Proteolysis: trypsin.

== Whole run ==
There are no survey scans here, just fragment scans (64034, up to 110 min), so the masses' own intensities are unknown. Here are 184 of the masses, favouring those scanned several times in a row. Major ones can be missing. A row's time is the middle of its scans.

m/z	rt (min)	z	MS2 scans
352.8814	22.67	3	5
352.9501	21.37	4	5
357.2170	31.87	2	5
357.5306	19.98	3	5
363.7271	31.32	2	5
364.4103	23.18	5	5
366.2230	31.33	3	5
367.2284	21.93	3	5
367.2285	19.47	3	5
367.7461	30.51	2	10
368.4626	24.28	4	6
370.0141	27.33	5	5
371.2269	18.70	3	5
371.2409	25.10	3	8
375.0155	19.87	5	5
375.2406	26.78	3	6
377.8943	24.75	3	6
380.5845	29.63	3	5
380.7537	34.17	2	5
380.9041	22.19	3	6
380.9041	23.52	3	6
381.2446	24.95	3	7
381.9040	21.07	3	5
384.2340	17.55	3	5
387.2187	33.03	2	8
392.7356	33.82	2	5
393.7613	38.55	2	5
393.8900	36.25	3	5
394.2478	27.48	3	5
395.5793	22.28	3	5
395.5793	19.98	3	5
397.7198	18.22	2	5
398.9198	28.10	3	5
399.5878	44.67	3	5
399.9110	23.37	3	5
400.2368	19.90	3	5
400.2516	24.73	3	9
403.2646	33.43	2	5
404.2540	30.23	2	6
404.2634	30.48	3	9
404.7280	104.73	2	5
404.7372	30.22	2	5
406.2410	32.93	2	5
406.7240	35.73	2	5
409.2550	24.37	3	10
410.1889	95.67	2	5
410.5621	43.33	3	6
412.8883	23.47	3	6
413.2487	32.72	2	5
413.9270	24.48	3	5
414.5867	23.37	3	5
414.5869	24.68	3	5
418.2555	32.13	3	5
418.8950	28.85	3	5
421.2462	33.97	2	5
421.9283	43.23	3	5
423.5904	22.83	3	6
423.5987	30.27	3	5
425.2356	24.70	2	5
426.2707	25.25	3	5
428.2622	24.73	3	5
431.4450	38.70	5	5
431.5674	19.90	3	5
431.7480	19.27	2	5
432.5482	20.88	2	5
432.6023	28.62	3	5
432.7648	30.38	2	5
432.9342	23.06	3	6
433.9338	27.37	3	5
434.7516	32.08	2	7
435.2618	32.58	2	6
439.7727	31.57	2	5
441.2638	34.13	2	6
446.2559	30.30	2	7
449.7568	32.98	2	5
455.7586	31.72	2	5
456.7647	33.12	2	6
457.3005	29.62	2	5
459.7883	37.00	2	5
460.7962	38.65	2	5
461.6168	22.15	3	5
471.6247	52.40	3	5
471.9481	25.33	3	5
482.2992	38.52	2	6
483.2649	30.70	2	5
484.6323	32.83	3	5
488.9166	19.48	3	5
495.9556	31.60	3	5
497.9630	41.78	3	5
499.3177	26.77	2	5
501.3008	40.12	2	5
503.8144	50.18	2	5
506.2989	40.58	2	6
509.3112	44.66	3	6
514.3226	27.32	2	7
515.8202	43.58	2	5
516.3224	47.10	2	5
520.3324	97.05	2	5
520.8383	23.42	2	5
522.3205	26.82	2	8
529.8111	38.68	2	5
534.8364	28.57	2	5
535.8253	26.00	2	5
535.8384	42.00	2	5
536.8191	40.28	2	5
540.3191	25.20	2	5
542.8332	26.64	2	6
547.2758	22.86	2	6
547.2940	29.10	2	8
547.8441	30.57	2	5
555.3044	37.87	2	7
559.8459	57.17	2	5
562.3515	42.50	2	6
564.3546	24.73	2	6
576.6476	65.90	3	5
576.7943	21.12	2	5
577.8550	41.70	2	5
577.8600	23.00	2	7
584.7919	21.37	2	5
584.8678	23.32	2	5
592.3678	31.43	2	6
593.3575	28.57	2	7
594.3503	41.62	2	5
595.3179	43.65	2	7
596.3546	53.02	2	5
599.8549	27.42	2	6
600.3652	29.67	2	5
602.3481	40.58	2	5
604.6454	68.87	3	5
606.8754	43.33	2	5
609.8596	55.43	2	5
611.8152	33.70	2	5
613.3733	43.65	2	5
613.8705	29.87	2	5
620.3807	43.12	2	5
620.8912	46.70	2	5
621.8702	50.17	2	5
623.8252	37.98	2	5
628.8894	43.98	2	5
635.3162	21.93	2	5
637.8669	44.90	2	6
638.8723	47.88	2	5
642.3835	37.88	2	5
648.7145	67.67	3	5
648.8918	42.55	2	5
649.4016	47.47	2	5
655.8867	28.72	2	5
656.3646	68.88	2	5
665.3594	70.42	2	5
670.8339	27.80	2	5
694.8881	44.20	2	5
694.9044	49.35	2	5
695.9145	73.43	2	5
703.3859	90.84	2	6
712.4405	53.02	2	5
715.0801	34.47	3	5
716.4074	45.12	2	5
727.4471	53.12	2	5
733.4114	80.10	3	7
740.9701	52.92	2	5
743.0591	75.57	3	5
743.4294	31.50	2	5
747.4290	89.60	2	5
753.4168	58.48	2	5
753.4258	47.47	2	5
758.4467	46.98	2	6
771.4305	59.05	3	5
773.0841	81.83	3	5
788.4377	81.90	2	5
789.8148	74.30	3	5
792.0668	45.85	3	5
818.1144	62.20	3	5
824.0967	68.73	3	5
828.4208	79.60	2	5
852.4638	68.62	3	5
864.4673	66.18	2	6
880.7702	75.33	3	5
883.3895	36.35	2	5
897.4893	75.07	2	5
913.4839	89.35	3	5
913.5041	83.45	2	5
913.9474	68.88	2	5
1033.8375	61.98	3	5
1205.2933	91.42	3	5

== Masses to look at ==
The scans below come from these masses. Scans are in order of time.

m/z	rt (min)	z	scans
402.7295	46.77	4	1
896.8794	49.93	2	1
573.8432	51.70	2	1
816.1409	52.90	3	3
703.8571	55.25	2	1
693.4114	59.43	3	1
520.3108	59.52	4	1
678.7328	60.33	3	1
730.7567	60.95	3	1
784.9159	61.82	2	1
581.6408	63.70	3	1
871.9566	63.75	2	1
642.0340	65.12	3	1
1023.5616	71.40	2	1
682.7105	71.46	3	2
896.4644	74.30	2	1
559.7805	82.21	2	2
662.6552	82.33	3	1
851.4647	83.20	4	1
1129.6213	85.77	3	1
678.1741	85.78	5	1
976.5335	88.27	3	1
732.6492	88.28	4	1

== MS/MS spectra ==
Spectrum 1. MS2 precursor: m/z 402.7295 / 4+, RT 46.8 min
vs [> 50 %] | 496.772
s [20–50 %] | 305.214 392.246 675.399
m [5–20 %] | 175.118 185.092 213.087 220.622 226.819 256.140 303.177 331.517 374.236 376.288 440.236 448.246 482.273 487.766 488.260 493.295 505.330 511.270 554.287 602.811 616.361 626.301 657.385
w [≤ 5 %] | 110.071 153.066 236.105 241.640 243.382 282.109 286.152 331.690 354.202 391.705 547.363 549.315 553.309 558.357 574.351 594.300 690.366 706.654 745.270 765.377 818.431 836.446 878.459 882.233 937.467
Proposed peptide: [TMTpro]-VPDPLRDAHQR
Probability correct: 0.99
Labelled peaks: {"496.772": "y8++", "305.214": "cleaved tag", "376.288": "a1+", "488.260": "y8-NH3++", "448.246": "y7++", "331.517": "y8+++", "482.273": "internal DPLR", "303.177": "y2+", "602.811": "y10++", "256.140": "y4++", "511.270": "y4+", "175.118": "y1+", "220.622": "y3++", "213.087": "internal PD", "616.361": "b3+", "440.236": "y3+", "554.287": "y9++", "487.766": "y8-H2O++", "185.092": "internal PD-CO", "626.301": "y5+", "690.366": "internal PLRDAH", "391.705": "y6++", "110.071": "Imm-H", "878.459": "y7-NH3+", "286.152": "y2-NH3+", "553.309": "internal PLRDA", "765.377": "y6-NH3+", "549.315": "b7++", "594.300": "y10-NH3++"}

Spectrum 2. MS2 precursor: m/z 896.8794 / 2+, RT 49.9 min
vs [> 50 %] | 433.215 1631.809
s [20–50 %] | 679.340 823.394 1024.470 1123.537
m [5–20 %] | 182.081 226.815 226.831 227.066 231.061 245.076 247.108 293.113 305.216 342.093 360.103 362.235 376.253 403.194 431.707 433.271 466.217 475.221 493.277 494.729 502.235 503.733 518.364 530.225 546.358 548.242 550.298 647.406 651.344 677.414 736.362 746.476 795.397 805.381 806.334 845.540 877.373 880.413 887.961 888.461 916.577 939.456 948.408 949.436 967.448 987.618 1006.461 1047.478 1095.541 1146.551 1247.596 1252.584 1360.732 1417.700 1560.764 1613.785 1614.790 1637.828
Proposed peptide: [TMTpro]-GMGEGSGSGVEDDEY
Probability correct: 0.99
Labelled peaks: {"1024.470": "b9+", "679.340": "b4+", "823.394": "b6+", "1123.537": "b10+", "967.448": "b8+", "293.113": "y2-H2O+", "493.277": "b2+", "342.093": "internal EDD-H2O", "736.362": "b5+", "880.413": "b7+", "1095.541": "a10+", "360.103": "internal EDD", "550.298": "b3+", "1252.584": "b11+", "939.456": "a8+", "362.235": "b1+", "1006.461": "b9-H2O+", "651.344": "a4+", "795.397": "a6+", "305.216": "cleaved tag", "182.081": "y1+", "949.436": "b8-H2O+", "805.381": "b6-H2O+"}

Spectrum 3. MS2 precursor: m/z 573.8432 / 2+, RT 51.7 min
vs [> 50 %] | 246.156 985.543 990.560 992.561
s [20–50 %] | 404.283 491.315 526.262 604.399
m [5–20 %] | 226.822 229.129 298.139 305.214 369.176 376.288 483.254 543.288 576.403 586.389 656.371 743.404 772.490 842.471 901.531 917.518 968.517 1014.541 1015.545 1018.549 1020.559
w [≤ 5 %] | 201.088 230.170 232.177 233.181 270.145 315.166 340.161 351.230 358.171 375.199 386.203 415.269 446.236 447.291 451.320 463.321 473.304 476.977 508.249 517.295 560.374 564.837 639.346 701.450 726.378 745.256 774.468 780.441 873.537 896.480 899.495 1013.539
Proposed peptide: [TMTpro]-VSLPAEAR
Probability correct: 0.99
Labelled peaks: {"246.156": "y2+", "604.399": "b3+", "404.283": "b1+", "491.315": "b2+", "526.262": "y5-NH3+", "743.404": "y7+", "901.531": "b6+", "543.288": "y5+", "772.490": "b5+", "298.139": "internal PAE", "586.389": "b3-H2O+", "576.403": "a3+", "376.288": "a1+", "369.176": "internal PAEA", "656.371": "y6+", "229.129": "y2-NH3+", "305.214": "cleaved tag", "564.837": "p-H2O++", "873.537": "a6+", "473.304": "b2-H2O+", "358.171": "y3-NH3+", "701.450": "b4+", "639.346": "y6-NH3+", "375.199": "y3+", "446.236": "y4+", "726.378": "y7-NH3+", "463.321": "a2+", "201.088": "internal AE"}

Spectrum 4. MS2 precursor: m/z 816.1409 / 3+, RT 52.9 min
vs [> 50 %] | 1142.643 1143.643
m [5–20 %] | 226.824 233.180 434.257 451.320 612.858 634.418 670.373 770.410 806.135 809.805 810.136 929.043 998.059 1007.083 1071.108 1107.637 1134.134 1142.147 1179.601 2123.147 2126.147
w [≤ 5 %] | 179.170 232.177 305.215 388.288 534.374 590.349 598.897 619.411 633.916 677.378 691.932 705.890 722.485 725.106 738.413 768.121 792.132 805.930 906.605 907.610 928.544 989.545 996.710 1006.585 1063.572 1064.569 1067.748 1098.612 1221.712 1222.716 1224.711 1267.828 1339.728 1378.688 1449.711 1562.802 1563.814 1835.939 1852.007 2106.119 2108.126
Proposed peptide: unassigned

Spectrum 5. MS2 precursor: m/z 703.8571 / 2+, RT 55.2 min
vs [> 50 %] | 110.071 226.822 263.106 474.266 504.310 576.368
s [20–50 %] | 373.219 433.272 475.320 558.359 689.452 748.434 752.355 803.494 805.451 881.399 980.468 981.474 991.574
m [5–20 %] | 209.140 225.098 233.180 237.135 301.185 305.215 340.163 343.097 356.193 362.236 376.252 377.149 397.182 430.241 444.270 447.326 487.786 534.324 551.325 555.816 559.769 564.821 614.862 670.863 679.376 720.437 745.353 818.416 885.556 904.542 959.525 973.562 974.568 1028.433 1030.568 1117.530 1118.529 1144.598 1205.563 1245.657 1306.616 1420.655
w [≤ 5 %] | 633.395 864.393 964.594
Proposed peptide: [TMTpro]-AGAPFGPGANPM[Oxidation]
Probability correct: 0.85
Alternatives: [TMTpro]-AGAPFGPGANP[Oxidation]M [0.15]
Labelled peaks (best match): {"263.106": "y2+", "504.310": "b3+", "805.451": "b6+", "748.434": "b5+", "433.272": "b2+", "720.437": "a5+", "376.252": "b1+", "1144.598": "b10+", "340.163": "internal PGAN", "377.149": "y3+", "959.525": "b8+", "305.215": "cleaved tag", "1030.568": "b9+"}

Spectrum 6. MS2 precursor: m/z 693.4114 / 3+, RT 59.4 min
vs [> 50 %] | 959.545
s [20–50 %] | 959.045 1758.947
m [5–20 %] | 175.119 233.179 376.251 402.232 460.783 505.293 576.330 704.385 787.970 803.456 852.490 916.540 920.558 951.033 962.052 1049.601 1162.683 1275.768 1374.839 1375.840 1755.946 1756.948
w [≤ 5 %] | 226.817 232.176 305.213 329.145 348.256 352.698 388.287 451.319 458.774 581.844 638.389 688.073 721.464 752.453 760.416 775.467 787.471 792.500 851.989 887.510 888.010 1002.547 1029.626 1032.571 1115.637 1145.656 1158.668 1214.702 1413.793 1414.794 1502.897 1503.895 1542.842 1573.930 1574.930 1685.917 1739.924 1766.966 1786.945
Proposed peptide: [TMTpro]-AEAQVIIEQANK[TMTpro]R
Probability correct: 0.99
Labelled peaks: {"704.385": "b4+", "803.456": "b5+", "1162.683": "y7+", "1275.768": "y8+", "1049.601": "y6+", "505.293": "b2+", "916.540": "b6+", "376.251": "b1+", "576.330": "b3+", "920.558": "y5+", "1375.840": "y9+ isotope", "460.783": "y5++", "1374.839": "y9+", "175.119": "y1+", "787.970": "y11++ isotope", "852.490": "y12++ isotope", "305.213": "cleaved tag", "792.500": "y4+", "1503.895": "y10+ isotope", "775.467": "y4-NH3+", "787.471": "y11++", "1574.930": "y11+ isotope", "1029.626": "b7+", "851.989": "y12++", "1032.571": "y6-NH3+", "348.256": "a1+", "1158.668": "b8+", "1145.656": "y7-NH3+", "329.145": "internal EAQ", "1502.897": "y10+", "721.464": "y3+", "638.389": "y8++", "1573.930": "y11+", "581.844": "y7++"}

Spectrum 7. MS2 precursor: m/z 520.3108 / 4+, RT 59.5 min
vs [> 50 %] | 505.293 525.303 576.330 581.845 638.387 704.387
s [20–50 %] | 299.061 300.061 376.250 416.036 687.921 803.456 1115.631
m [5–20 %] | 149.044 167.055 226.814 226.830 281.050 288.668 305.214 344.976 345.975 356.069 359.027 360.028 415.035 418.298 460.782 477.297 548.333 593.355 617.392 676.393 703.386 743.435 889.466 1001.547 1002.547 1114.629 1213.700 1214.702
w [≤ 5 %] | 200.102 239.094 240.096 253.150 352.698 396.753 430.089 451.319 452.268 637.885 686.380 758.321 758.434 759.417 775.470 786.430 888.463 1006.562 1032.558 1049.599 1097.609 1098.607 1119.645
Same neutral mass as scan 6, at another charge and at about the same time. Recurring here: scan 6's b2+, b3+, b4+, b5+, y5++, y6+, y7++ and y8++.
Proposed peptide: [TMTpro]-AEAQVIIEQANK[TMTpro]R
Probability correct: 0.99
Labelled peaks: {"581.845": "y7++", "638.387": "y8++", "704.387": "b4+", "505.293": "b2+", "576.330": "b3+", "525.303": "y6++", "687.921": "y9++", "376.250": "b1+", "803.456": "b5+", "460.782": "y5++", "676.393": "a4+", "548.333": "a3+", "305.214": "cleaved tag", "477.297": "a2+", "743.435": "y10-NH3++", "200.102": "internal AQ", "396.753": "y4++", "786.430": "b5-NH3+", "1049.599": "y6+", "775.470": "y4-NH3+", "452.268": "y5-NH3++", "686.380": "b4-H2O+"}

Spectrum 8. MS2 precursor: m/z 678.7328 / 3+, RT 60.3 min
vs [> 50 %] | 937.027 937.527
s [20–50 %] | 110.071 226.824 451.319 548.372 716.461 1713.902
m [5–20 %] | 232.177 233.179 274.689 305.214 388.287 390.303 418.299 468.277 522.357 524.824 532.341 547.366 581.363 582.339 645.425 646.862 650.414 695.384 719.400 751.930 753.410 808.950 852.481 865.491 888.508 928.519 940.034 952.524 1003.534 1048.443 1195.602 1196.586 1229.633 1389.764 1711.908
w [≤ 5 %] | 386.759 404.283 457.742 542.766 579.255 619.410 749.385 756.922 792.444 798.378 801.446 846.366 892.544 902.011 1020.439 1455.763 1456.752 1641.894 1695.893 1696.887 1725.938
Proposed peptide: [TMTpro]-INLPEDREIQAK[TMTpro]
Probability correct: 0.99
Labelled peaks: {"451.319": "y1+", "524.824": "y6++", "418.299": "b1+", "305.214": "cleaved tag", "645.425": "b3+", "582.339": "y7++", "532.341": "b2+", "390.303": "a1+", "522.357": "y2+", "1389.764": "y9+", "808.950": "y11++", "695.384": "y9++", "646.862": "y8++", "650.414": "y3+", "751.930": "y10++", "792.444": "b11++", "756.922": "b10++", "892.544": "y5+"}

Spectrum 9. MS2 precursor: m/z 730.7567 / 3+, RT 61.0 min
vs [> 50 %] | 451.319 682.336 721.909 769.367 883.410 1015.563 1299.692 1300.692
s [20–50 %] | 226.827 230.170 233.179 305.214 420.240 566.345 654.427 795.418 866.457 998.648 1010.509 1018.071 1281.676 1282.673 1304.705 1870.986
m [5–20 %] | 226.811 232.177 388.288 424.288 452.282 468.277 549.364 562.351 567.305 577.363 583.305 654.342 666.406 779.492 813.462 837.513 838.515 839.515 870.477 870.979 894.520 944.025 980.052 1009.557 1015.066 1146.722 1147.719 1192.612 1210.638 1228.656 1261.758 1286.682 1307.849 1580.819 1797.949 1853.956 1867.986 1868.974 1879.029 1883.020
Proposed peptide: [TMTpro]-DYADNPLVK[TMTpro]DK[TMTpro]
Probability correct: 0.99
Labelled peaks: {"451.319": "y1+", "883.410": "b5+", "769.367": "b4+", "420.240": "b1+", "305.214": "cleaved tag", "566.345": "y2+", "998.648": "y3+", "654.427": "y6++", "870.979": "b10++ isotope", "654.342": "b3+", "1192.612": "b8+", "549.364": "y4++", "870.477": "b10++", "1307.849": "y6+", "583.305": "b2+"}

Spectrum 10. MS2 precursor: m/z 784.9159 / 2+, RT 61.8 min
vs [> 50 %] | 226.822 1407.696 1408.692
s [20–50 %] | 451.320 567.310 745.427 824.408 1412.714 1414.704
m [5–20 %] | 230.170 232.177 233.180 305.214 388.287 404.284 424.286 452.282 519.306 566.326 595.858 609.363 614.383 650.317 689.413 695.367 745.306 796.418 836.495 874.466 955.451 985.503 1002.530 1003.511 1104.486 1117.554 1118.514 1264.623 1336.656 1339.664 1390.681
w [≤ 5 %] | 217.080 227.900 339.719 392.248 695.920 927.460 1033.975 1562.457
Proposed peptide: [TMTpro]-FN[Deamidated]QEMYK[TMTpro]
Probability correct: 0.80
Alternatives: [TMTpro]-FNQ[Deamidated]EMYK[TMTpro] [0.20]
Labelled peaks (best match): {"451.320": "y1+", "824.408": "b4+", "567.310": "b2+", "745.427": "y3+", "1118.514": "b6+", "452.282": "b1+", "955.451": "b5+", "614.383": "y2+", "305.214": "cleaved tag", "695.367": "b3+", "1117.554": "y6+", "874.466": "y4+", "796.418": "a4+", "424.286": "a1+", "1002.530": "y5+", "985.503": "y5-NH3+", "927.460": "a5+"}

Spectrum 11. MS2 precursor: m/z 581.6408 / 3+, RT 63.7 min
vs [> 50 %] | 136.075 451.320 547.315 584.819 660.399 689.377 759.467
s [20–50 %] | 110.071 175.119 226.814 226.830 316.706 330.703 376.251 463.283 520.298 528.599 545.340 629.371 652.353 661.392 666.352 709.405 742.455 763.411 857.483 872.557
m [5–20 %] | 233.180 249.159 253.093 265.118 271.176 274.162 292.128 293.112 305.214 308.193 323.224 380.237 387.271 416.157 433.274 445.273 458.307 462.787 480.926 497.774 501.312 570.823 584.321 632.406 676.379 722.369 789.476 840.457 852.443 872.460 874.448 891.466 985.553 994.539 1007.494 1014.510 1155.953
Proposed peptide: [TMTpro]-ASPEYQSMSALVR
Probability correct: 0.99
Labelled peaks: {"136.075": "Imm-Y", "689.377": "b4+", "763.411": "y7+", "463.283": "b2+", "175.119": "y1+", "545.340": "y5+", "376.251": "b1+", "305.214": "cleaved tag", "874.448": "y8-NH3+", "891.466": "y8+", "445.273": "b2-H2O+", "676.379": "y6+", "458.307": "y4+", "852.443": "b5+", "387.271": "y3+"}
Likely co-fragmented peptide: [TMTpro]-QNIVLYEEK[TMTpro] (3+), giving y1+ 451.320, b2+ 547.315, b3+ 660.399, y3+ 709.405, b4+ 759.467, b5+ 872.557, y5+ 985.553

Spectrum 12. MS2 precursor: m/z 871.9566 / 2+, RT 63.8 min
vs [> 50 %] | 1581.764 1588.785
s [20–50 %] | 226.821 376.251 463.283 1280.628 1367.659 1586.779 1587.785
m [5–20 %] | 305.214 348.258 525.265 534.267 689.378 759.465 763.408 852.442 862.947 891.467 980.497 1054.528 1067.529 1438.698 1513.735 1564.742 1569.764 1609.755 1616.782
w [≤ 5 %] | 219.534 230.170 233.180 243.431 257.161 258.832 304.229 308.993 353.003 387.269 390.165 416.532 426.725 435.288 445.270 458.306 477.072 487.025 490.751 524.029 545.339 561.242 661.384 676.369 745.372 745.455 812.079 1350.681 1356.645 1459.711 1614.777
Same neutral mass as scan 11, in a different charge state and at about the same time. Recurring here: that scan's b4+, b5+, y3+, y4+, y5+, y6+, y7+ and y8+.
Proposed peptide: [TMTpro]-ASPEYQSMSALVR
Probability correct: 0.99
Labelled peaks: {"1280.628": "y11+", "376.251": "b1+", "1367.659": "y12+", "463.283": "b2+", "1054.528": "y9+", "689.378": "b4+", "862.947": "p-H2O++", "852.442": "b5+", "763.408": "y7+", "891.467": "y8+", "348.258": "a1+", "305.214": "cleaved tag", "980.497": "b6+", "1067.529": "b7+", "1356.645": "b10+", "676.369": "y6+", "458.306": "y4+", "435.288": "a2+", "661.384": "a4+", "387.269": "y3+", "257.161": "y2-NH3+", "545.339": "y5+", "445.270": "b2-H2O+", "390.165": "internal PEY"}

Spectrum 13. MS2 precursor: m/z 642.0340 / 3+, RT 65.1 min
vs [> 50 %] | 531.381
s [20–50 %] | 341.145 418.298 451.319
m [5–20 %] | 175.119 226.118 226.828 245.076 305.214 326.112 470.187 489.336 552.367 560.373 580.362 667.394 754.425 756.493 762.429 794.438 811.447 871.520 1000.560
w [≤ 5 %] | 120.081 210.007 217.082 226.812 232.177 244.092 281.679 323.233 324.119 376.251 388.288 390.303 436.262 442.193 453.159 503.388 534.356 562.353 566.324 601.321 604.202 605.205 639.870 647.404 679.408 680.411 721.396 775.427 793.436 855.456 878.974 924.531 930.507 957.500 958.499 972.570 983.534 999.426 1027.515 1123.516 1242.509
Proposed peptide: [TMTpro]-IIPQDELGSSEK[TMTpro]
Probability correct: 0.99
Labelled peaks: {"531.381": "b2+", "451.319": "y1+", "418.298": "b1+", "341.145": "internal PQD", "811.447": "y5+", "580.362": "y2+", "667.394": "y3+", "1000.560": "b6+", "470.187": "internal PQDE", "754.425": "y4+", "871.520": "b5+", "305.214": "cleaved tag", "756.493": "b4+", "226.118": "internal PQ", "245.076": "internal DE", "390.303": "a1+", "503.388": "a2+", "793.436": "y5-H2O+", "562.353": "y2-H2O+", "217.082": "internal SE", "924.531": "y6+", "972.570": "a6+", "244.092": "internal QD", "281.679": "y2-H2O++", "983.534": "b6-NH3+"}

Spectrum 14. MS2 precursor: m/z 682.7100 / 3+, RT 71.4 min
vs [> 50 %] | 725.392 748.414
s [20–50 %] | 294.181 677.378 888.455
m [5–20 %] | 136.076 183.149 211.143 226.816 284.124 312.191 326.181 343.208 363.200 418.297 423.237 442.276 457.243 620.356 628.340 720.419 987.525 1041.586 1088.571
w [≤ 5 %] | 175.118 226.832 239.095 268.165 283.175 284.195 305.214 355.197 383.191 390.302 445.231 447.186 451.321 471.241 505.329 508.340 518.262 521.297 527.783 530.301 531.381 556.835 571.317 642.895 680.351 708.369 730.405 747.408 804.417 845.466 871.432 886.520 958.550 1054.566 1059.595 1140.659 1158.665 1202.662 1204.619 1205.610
Proposed peptide: [TMTpro]-LSDGAPLTVYPGEVPAR
Probability correct: 0.99
Labelled peaks: {"748.414": "b5+", "725.392": "y7+", "294.181": "internal PLT-H2O", "888.455": "y8+", "677.378": "b4+", "720.419": "a5+", "442.276": "y4+", "363.200": "y7++", "628.340": "y6+", "1041.586": "b8-H2O+", "1088.571": "y10+", "312.191": "internal PLT", "343.208": "y3+", "418.297": "b1+", "620.356": "b3+", "326.181": "y3-NH3+", "136.076": "Imm-Y", "987.525": "y9+", "183.149": "internal PL-CO", "284.124": "internal PGE", "211.143": "internal PL", "175.118": "y1+", "730.405": "b5-H2O+", "708.369": "y7-NH3+", "383.191": "internal PGEV", "958.550": "b7+", "571.317": "y5+", "1059.595": "b8+", "305.214": "cleaved tag", "390.302": "a1+", "505.329": "b2+", "871.432": "y8-NH3+", "268.165": "internal VPA", "1158.665": "b9+", "447.186": "internal YPGE", "1140.659": "b9-H2O+", "845.466": "b6+"}

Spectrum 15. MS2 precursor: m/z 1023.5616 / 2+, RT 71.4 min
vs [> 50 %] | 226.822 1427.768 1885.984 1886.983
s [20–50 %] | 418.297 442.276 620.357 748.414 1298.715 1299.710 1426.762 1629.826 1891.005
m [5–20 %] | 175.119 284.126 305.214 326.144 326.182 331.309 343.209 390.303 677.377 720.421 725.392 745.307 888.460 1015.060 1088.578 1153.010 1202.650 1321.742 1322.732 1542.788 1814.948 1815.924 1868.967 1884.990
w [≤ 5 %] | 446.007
Same neutral mass as scan 14, in a different charge state and at about the same time. The peaks in common include scan 14's b4+, b5+, y1+, y3+, y4+, y7+, y8+ and y10+.
Proposed peptide: [TMTpro]-LSDGAPLTVYPGEVPAR
Probability correct: 0.99
Labelled peaks: {"1427.768": "y14+ isotope", "748.414": "b5+", "1426.762": "y14+", "1299.710": "y12+ isotope", "620.357": "b3+", "418.297": "b1+", "1298.715": "y12+", "442.276": "y4+", "720.421": "a5+", "1088.578": "y10+", "390.303": "a1+", "305.214": "cleaved tag", "725.392": "y7+", "343.209": "y3+", "326.182": "y3-NH3+", "888.460": "y8+", "1321.742": "b10+", "284.126": "internal PGE", "175.119": "y1+", "677.377": "b4+"}

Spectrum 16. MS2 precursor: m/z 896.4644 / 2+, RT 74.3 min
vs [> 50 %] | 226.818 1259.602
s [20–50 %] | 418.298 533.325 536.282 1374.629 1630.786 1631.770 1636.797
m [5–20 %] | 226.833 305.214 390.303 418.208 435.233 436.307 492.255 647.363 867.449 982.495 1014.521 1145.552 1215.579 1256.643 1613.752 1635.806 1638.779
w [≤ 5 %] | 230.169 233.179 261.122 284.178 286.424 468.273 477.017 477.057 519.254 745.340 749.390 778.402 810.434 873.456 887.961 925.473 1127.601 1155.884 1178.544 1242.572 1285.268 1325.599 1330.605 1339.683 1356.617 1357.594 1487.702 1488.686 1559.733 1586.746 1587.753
Proposed peptide: [TMTpro]-IN[Deamidated]NYGFIETPYR
Probability correct: 0.99
Labelled peaks: {"1259.602": "y10+", "1374.629": "y11+", "533.325": "b2+", "536.282": "y4+", "418.298": "b1+", "418.208": "y3-NH3+", "305.214": "cleaved tag", "435.233": "y3+", "390.303": "a1+", "1014.521": "b6+", "867.449": "b5+", "1145.552": "y9+", "647.363": "b3+", "1256.643": "b8+", "982.495": "y8+", "810.434": "b4+", "1357.594": "y11-NH3+", "1356.617": "y11-H2O+", "519.254": "y4-NH3+", "778.402": "y6+", "1242.572": "y10-NH3+", "925.473": "y7+", "1127.601": "b7+", "1339.683": "b9-H2O+", "261.122": "internal PY"}

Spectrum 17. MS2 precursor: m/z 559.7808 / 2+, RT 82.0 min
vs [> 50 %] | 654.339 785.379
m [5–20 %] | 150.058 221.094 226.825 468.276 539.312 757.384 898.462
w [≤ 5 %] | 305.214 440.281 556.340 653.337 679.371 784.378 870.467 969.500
Proposed peptide: [TMTpro]-YADMLAM
Probability correct: 0.99
Labelled peaks: {"654.339": "b3+", "785.379": "b4+", "150.058": "y1+", "757.384": "a4+", "221.094": "y2+", "468.276": "b1+", "898.462": "b5+", "539.312": "b2+", "870.467": "a5+", "440.281": "a1+", "305.214": "cleaved tag", "969.500": "b6+"}

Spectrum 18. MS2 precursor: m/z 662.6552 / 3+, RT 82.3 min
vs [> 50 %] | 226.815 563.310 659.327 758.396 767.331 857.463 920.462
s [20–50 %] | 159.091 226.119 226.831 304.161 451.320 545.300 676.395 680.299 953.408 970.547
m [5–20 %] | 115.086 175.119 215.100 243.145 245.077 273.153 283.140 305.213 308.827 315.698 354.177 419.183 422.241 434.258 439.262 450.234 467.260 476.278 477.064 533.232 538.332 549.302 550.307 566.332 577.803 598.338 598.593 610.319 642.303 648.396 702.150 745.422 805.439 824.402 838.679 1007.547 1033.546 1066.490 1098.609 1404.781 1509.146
Proposed peptide: [TMTpro]-GGGSLEDLWSFNDER
Probability correct: 0.99
Labelled peaks: {"920.462": "b7+", "767.331": "y6+", "563.310": "b4+", "304.161": "y2+", "953.408": "y7+", "676.395": "b5+", "159.091": "Imm-W", "545.300": "b4-H2O+", "680.299": "y5+", "1033.546": "b8+", "175.119": "y1+", "1066.490": "y8+", "648.396": "a5+", "305.213": "cleaved tag", "805.439": "b6+", "533.232": "y4+", "476.278": "b3+"}

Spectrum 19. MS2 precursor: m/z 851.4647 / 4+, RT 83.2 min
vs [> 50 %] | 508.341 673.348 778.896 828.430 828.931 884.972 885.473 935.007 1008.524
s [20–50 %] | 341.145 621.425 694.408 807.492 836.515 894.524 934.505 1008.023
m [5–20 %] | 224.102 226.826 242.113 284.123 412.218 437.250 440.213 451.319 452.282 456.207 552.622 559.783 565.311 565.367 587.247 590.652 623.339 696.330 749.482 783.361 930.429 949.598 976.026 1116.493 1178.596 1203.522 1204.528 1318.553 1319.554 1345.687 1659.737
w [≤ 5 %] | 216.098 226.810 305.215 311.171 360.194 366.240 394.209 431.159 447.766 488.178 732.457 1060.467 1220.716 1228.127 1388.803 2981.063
Proposed peptide: [TMTpro]-DEVRPIDTDPNVLVM[Oxidation]PADGVISQLGK[TMTpro]
Probability correct: 0.99
Labelled peaks: {"508.341": "y2+", "828.931": "b12++ isotope", "885.473": "b13++ isotope", "935.007": "b14++ isotope", "828.430": "b12++", "1008.524": "b15++ isotope", "884.972": "b13++", "673.348": "b9++", "778.896": "b11++", "934.505": "b14++", "621.425": "y3+", "1008.023": "b15++", "836.515": "y5+", "341.145": "internal PADG", "451.319": "y1+", "284.123": "internal PAD", "949.598": "y6+", "440.213": "internal PADGV", "1345.687": "b9+", "749.482": "y4+", "565.311": "b7++", "216.098": "internal SQ", "360.194": "internal LVM[Oxidation]", "431.159": "internal M[Oxidation]PAD", "1388.803": "y11+", "305.215": "cleaved tag", "311.171": "internal PNV", "732.457": "y4-NH3+", "1220.716": "y9+"}
Likely co-fragmented peptide: [TMTpro]-FLEISPGSVDSGEFSSGDYVR (3+), giving y3+ 437.250, b2+ 565.367, b3+ 694.408, y6+ 696.330, y7+ 783.361, b4+ 807.492, b5+ 894.524, y8+ 930.429, y10+ 1116.493, y11+ 1203.522, y12+ 1318.553

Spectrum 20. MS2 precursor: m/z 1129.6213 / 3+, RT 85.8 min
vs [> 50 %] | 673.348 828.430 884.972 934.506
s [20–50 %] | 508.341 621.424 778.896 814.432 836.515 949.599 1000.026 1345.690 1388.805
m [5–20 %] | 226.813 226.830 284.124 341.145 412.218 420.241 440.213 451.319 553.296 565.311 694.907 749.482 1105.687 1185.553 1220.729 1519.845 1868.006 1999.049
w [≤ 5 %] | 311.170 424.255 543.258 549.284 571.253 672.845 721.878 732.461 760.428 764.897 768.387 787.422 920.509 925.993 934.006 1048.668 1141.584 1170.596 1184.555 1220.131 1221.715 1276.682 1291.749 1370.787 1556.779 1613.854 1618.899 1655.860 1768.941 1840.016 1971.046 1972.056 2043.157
Against scan 19, this peptide measures about 15.99 Da lighter. Recurring here: scan 19's b14++, y1+, y2+, y3+, y4+, y5+, y6+ and y11+. Moved by the same mass, divided by the ion's charge: that scan's b15++ to 1000.026.
Proposed peptide: [TMTpro]-DEVRPIDTDPNVLVMPADGVISQLGK[TMTpro]
Probability correct: 0.99
Labelled peaks: {"884.972": "b13++", "673.348": "b9++", "934.506": "b14++", "828.430": "b12++", "836.515": "y5+", "508.341": "y2+", "1388.805": "y11+", "778.896": "b11++", "1345.690": "b9+", "621.424": "y3+", "949.599": "y6+", "1000.026": "b15++", "565.311": "b7++", "1105.687": "y8+", "451.319": "y1+", "440.213": "internal PADGV", "749.482": "y4+", "1519.845": "y12+", "694.907": "y11++", "284.124": "internal PAD", "553.296": "internal PADGVI", "1999.049": "b15+", "341.145": "internal PADG", "1868.006": "b14+", "420.241": "b1+", "549.284": "b2+", "732.461": "y4-NH3+", "1291.749": "y10+", "1768.941": "b13+", "311.170": "internal PNV", "1141.584": "b18++", "1972.056": "a15+ isotope", "925.993": "b14-NH3++", "424.255": "internal PNVL", "1840.016": "a14+", "1370.787": "y11-H2O+", "1655.860": "b12+", "787.422": "b4-NH3+", "1971.046": "a15+", "1556.779": "b11+", "760.428": "y12++", "1618.899": "y13+", "1048.668": "y7+", "721.878": "b10++"}

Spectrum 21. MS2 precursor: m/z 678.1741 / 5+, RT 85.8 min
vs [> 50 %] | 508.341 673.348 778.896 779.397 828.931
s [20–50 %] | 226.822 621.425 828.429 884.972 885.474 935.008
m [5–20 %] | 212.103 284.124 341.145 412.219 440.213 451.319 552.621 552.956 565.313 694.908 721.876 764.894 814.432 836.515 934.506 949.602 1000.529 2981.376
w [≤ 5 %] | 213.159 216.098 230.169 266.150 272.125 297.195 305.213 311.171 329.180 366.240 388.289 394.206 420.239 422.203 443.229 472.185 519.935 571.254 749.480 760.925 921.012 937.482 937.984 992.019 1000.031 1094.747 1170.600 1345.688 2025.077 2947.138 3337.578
The same neutral mass as scan 20, in a different charge state and at about the same time. The peaks in common include that scan's b15++, y1+, y2+, y3+, y4+, y5+, y6+ and y11++.
Proposed peptide: [TMTpro]-DEVRPIDTDPNVLVMPADGVISQLGK[TMTpro]
Probability correct: 0.99
Labelled peaks: {"779.397": "b11++ isotope", "778.896": "b11++", "508.341": "y2+", "673.348": "b9++", "828.931": "b12++ isotope", "828.429": "b12++", "885.474": "b13++ isotope", "884.972": "b13++", "621.425": "y3+", "935.008": "b14++ isotope", "451.319": "y1+", "440.213": "internal PADGV", "934.506": "b14++", "836.515": "y5+", "341.145": "internal PADG", "284.124": "internal PAD", "721.876": "b10++", "949.602": "y6+", "565.313": "b7++", "694.908": "y11++", "212.103": "internal PN", "749.480": "y4+", "216.098": "internal SQ", "420.239": "b1+", "1000.031": "b15++", "311.171": "internal PNV", "305.213": "cleaved tag", "329.180": "internal ISQ", "272.125": "internal DGV", "1345.688": "b9+", "213.159": "internal VL"}

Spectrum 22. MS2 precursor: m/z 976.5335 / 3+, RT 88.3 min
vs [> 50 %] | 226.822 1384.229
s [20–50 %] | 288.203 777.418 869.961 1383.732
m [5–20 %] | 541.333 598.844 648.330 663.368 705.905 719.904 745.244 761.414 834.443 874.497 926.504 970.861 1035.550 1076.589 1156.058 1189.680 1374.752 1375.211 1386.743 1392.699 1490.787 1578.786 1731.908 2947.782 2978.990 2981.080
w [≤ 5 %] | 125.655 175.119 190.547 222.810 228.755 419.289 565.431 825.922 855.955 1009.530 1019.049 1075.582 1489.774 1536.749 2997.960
Proposed peptide: [TMTpro]-GK[TMTpro]ASEDEIDNALTTLITSGDLR
Probability correct: 0.99
Labelled peaks: {"288.203": "y2+", "869.961": "b11++", "777.418": "b9++", "663.368": "b7++", "1076.589": "y10+", "834.443": "b10++", "598.844": "b6++", "648.330": "y6+", "1189.680": "y11+", "926.504": "b12++", "970.861": "p-NH3+++", "761.414": "y7+", "719.904": "b8++", "1374.752": "y13+", "874.497": "y8+", "541.333": "b5++", "1731.908": "y16+", "1075.582": "b15-NH3++", "1019.049": "b14-NH3++", "1489.774": "y14+", "825.922": "b10-NH3++", "175.119": "y1+"}

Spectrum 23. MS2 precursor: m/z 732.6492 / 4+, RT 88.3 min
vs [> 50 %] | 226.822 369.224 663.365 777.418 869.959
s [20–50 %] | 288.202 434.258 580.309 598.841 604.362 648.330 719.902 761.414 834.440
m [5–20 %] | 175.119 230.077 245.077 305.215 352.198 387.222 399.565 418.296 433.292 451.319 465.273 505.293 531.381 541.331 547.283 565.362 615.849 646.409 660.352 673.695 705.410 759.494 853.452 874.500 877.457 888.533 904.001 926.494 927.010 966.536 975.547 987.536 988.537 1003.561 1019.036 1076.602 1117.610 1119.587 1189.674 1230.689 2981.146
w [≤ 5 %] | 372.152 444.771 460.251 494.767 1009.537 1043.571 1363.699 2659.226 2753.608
Same neutral mass as scan 22, at another charge and at about the same time. Recurring here: scan 22's b12++, y1+, y2+, y6+, y7+, y8+, y10+ and y11+.
Proposed peptide: [TMTpro]-GK[TMTpro]ASEDEIDNALTTLITSGDLR
Probability correct: 0.99
Labelled peaks: {"663.365": "b7++", "869.959": "b11++", "777.418": "b9++", "761.414": "y7+", "648.330": "y6+", "834.440": "b10++", "288.202": "y2+", "598.841": "b6++", "719.902": "b8++", "547.283": "y5+", "1076.602": "y10+", "541.331": "b5++", "975.547": "y9+", "874.500": "y8+", "175.119": "y1+", "926.494": "b12++", "387.222": "internal ALTT", "305.215": "cleaved tag", "230.077": "internal DN", "1019.036": "b14-NH3++", "433.292": "b3++", "245.077": "internal ED", "1189.674": "y11+", "460.251": "y4+"}
Likely co-fragmented peptide: [TMTpro]-IIDLEDNLLDQQIPPR (3+), giving y3+ 369.224, b2+ 531.381, b3+ 646.409, b4+ 759.494, y7+ 853.452, b5+ 888.533, y8+ 966.536, b6+ 1003.561, b7+ 1117.610, b8+ 1230.689

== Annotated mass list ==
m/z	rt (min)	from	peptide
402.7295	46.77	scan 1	[TMTpro]-VPDPLRDAHQR
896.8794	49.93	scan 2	[TMTpro]-GMGEGSGSGVEDDEY
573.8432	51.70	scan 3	[TMTpro]-VSLPAEAR
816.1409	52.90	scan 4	unassigned
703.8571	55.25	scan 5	[TMTpro]-AGAPFGPGANPM[Oxidation] (site uncertain)
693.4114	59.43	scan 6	[TMTpro]-AEAQVIIEQANK[TMTpro]R
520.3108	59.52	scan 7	[TMTpro]-AEAQVIIEQANK[TMTpro]R
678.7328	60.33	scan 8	[TMTpro]-INLPEDREIQAK[TMTpro]
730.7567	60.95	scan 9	[TMTpro]-DYADNPLVK[TMTpro]DK[TMTpro]
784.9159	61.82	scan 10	[TMTpro]-FN[Deamidated]QEMYK[TMTpro] (site uncertain)
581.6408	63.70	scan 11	[TMTpro]-ASPEYQSMSALVR
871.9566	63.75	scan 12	[TMTpro]-ASPEYQSMSALVR
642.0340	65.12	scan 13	[TMTpro]-IIPQDELGSSEK[TMTpro]
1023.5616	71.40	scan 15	[TMTpro]-LSDGAPLTVYPGEVPAR
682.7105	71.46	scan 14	[TMTpro]-LSDGAPLTVYPGEVPAR
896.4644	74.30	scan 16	[TMTpro]-IN[Deamidated]NYGFIETPYR
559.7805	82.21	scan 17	[TMTpro]-YADMLAM
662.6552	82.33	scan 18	[TMTpro]-GGGSLEDLWSFNDER
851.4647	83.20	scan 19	[TMTpro]-DEVRPIDTDPNVLVM[Oxidation]PADGVISQLGK[TMTpro]
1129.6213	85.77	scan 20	[TMTpro]-DEVRPIDTDPNVLVMPADGVISQLGK[TMTpro]
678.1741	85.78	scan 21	[TMTpro]-DEVRPIDTDPNVLVMPADGVISQLGK[TMTpro]
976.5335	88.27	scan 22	[TMTpro]-GK[TMTpro]ASEDEIDNALTTLITSGDLR
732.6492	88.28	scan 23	[TMTpro]-GK[TMTpro]ASEDEIDNALTTLITSGDLR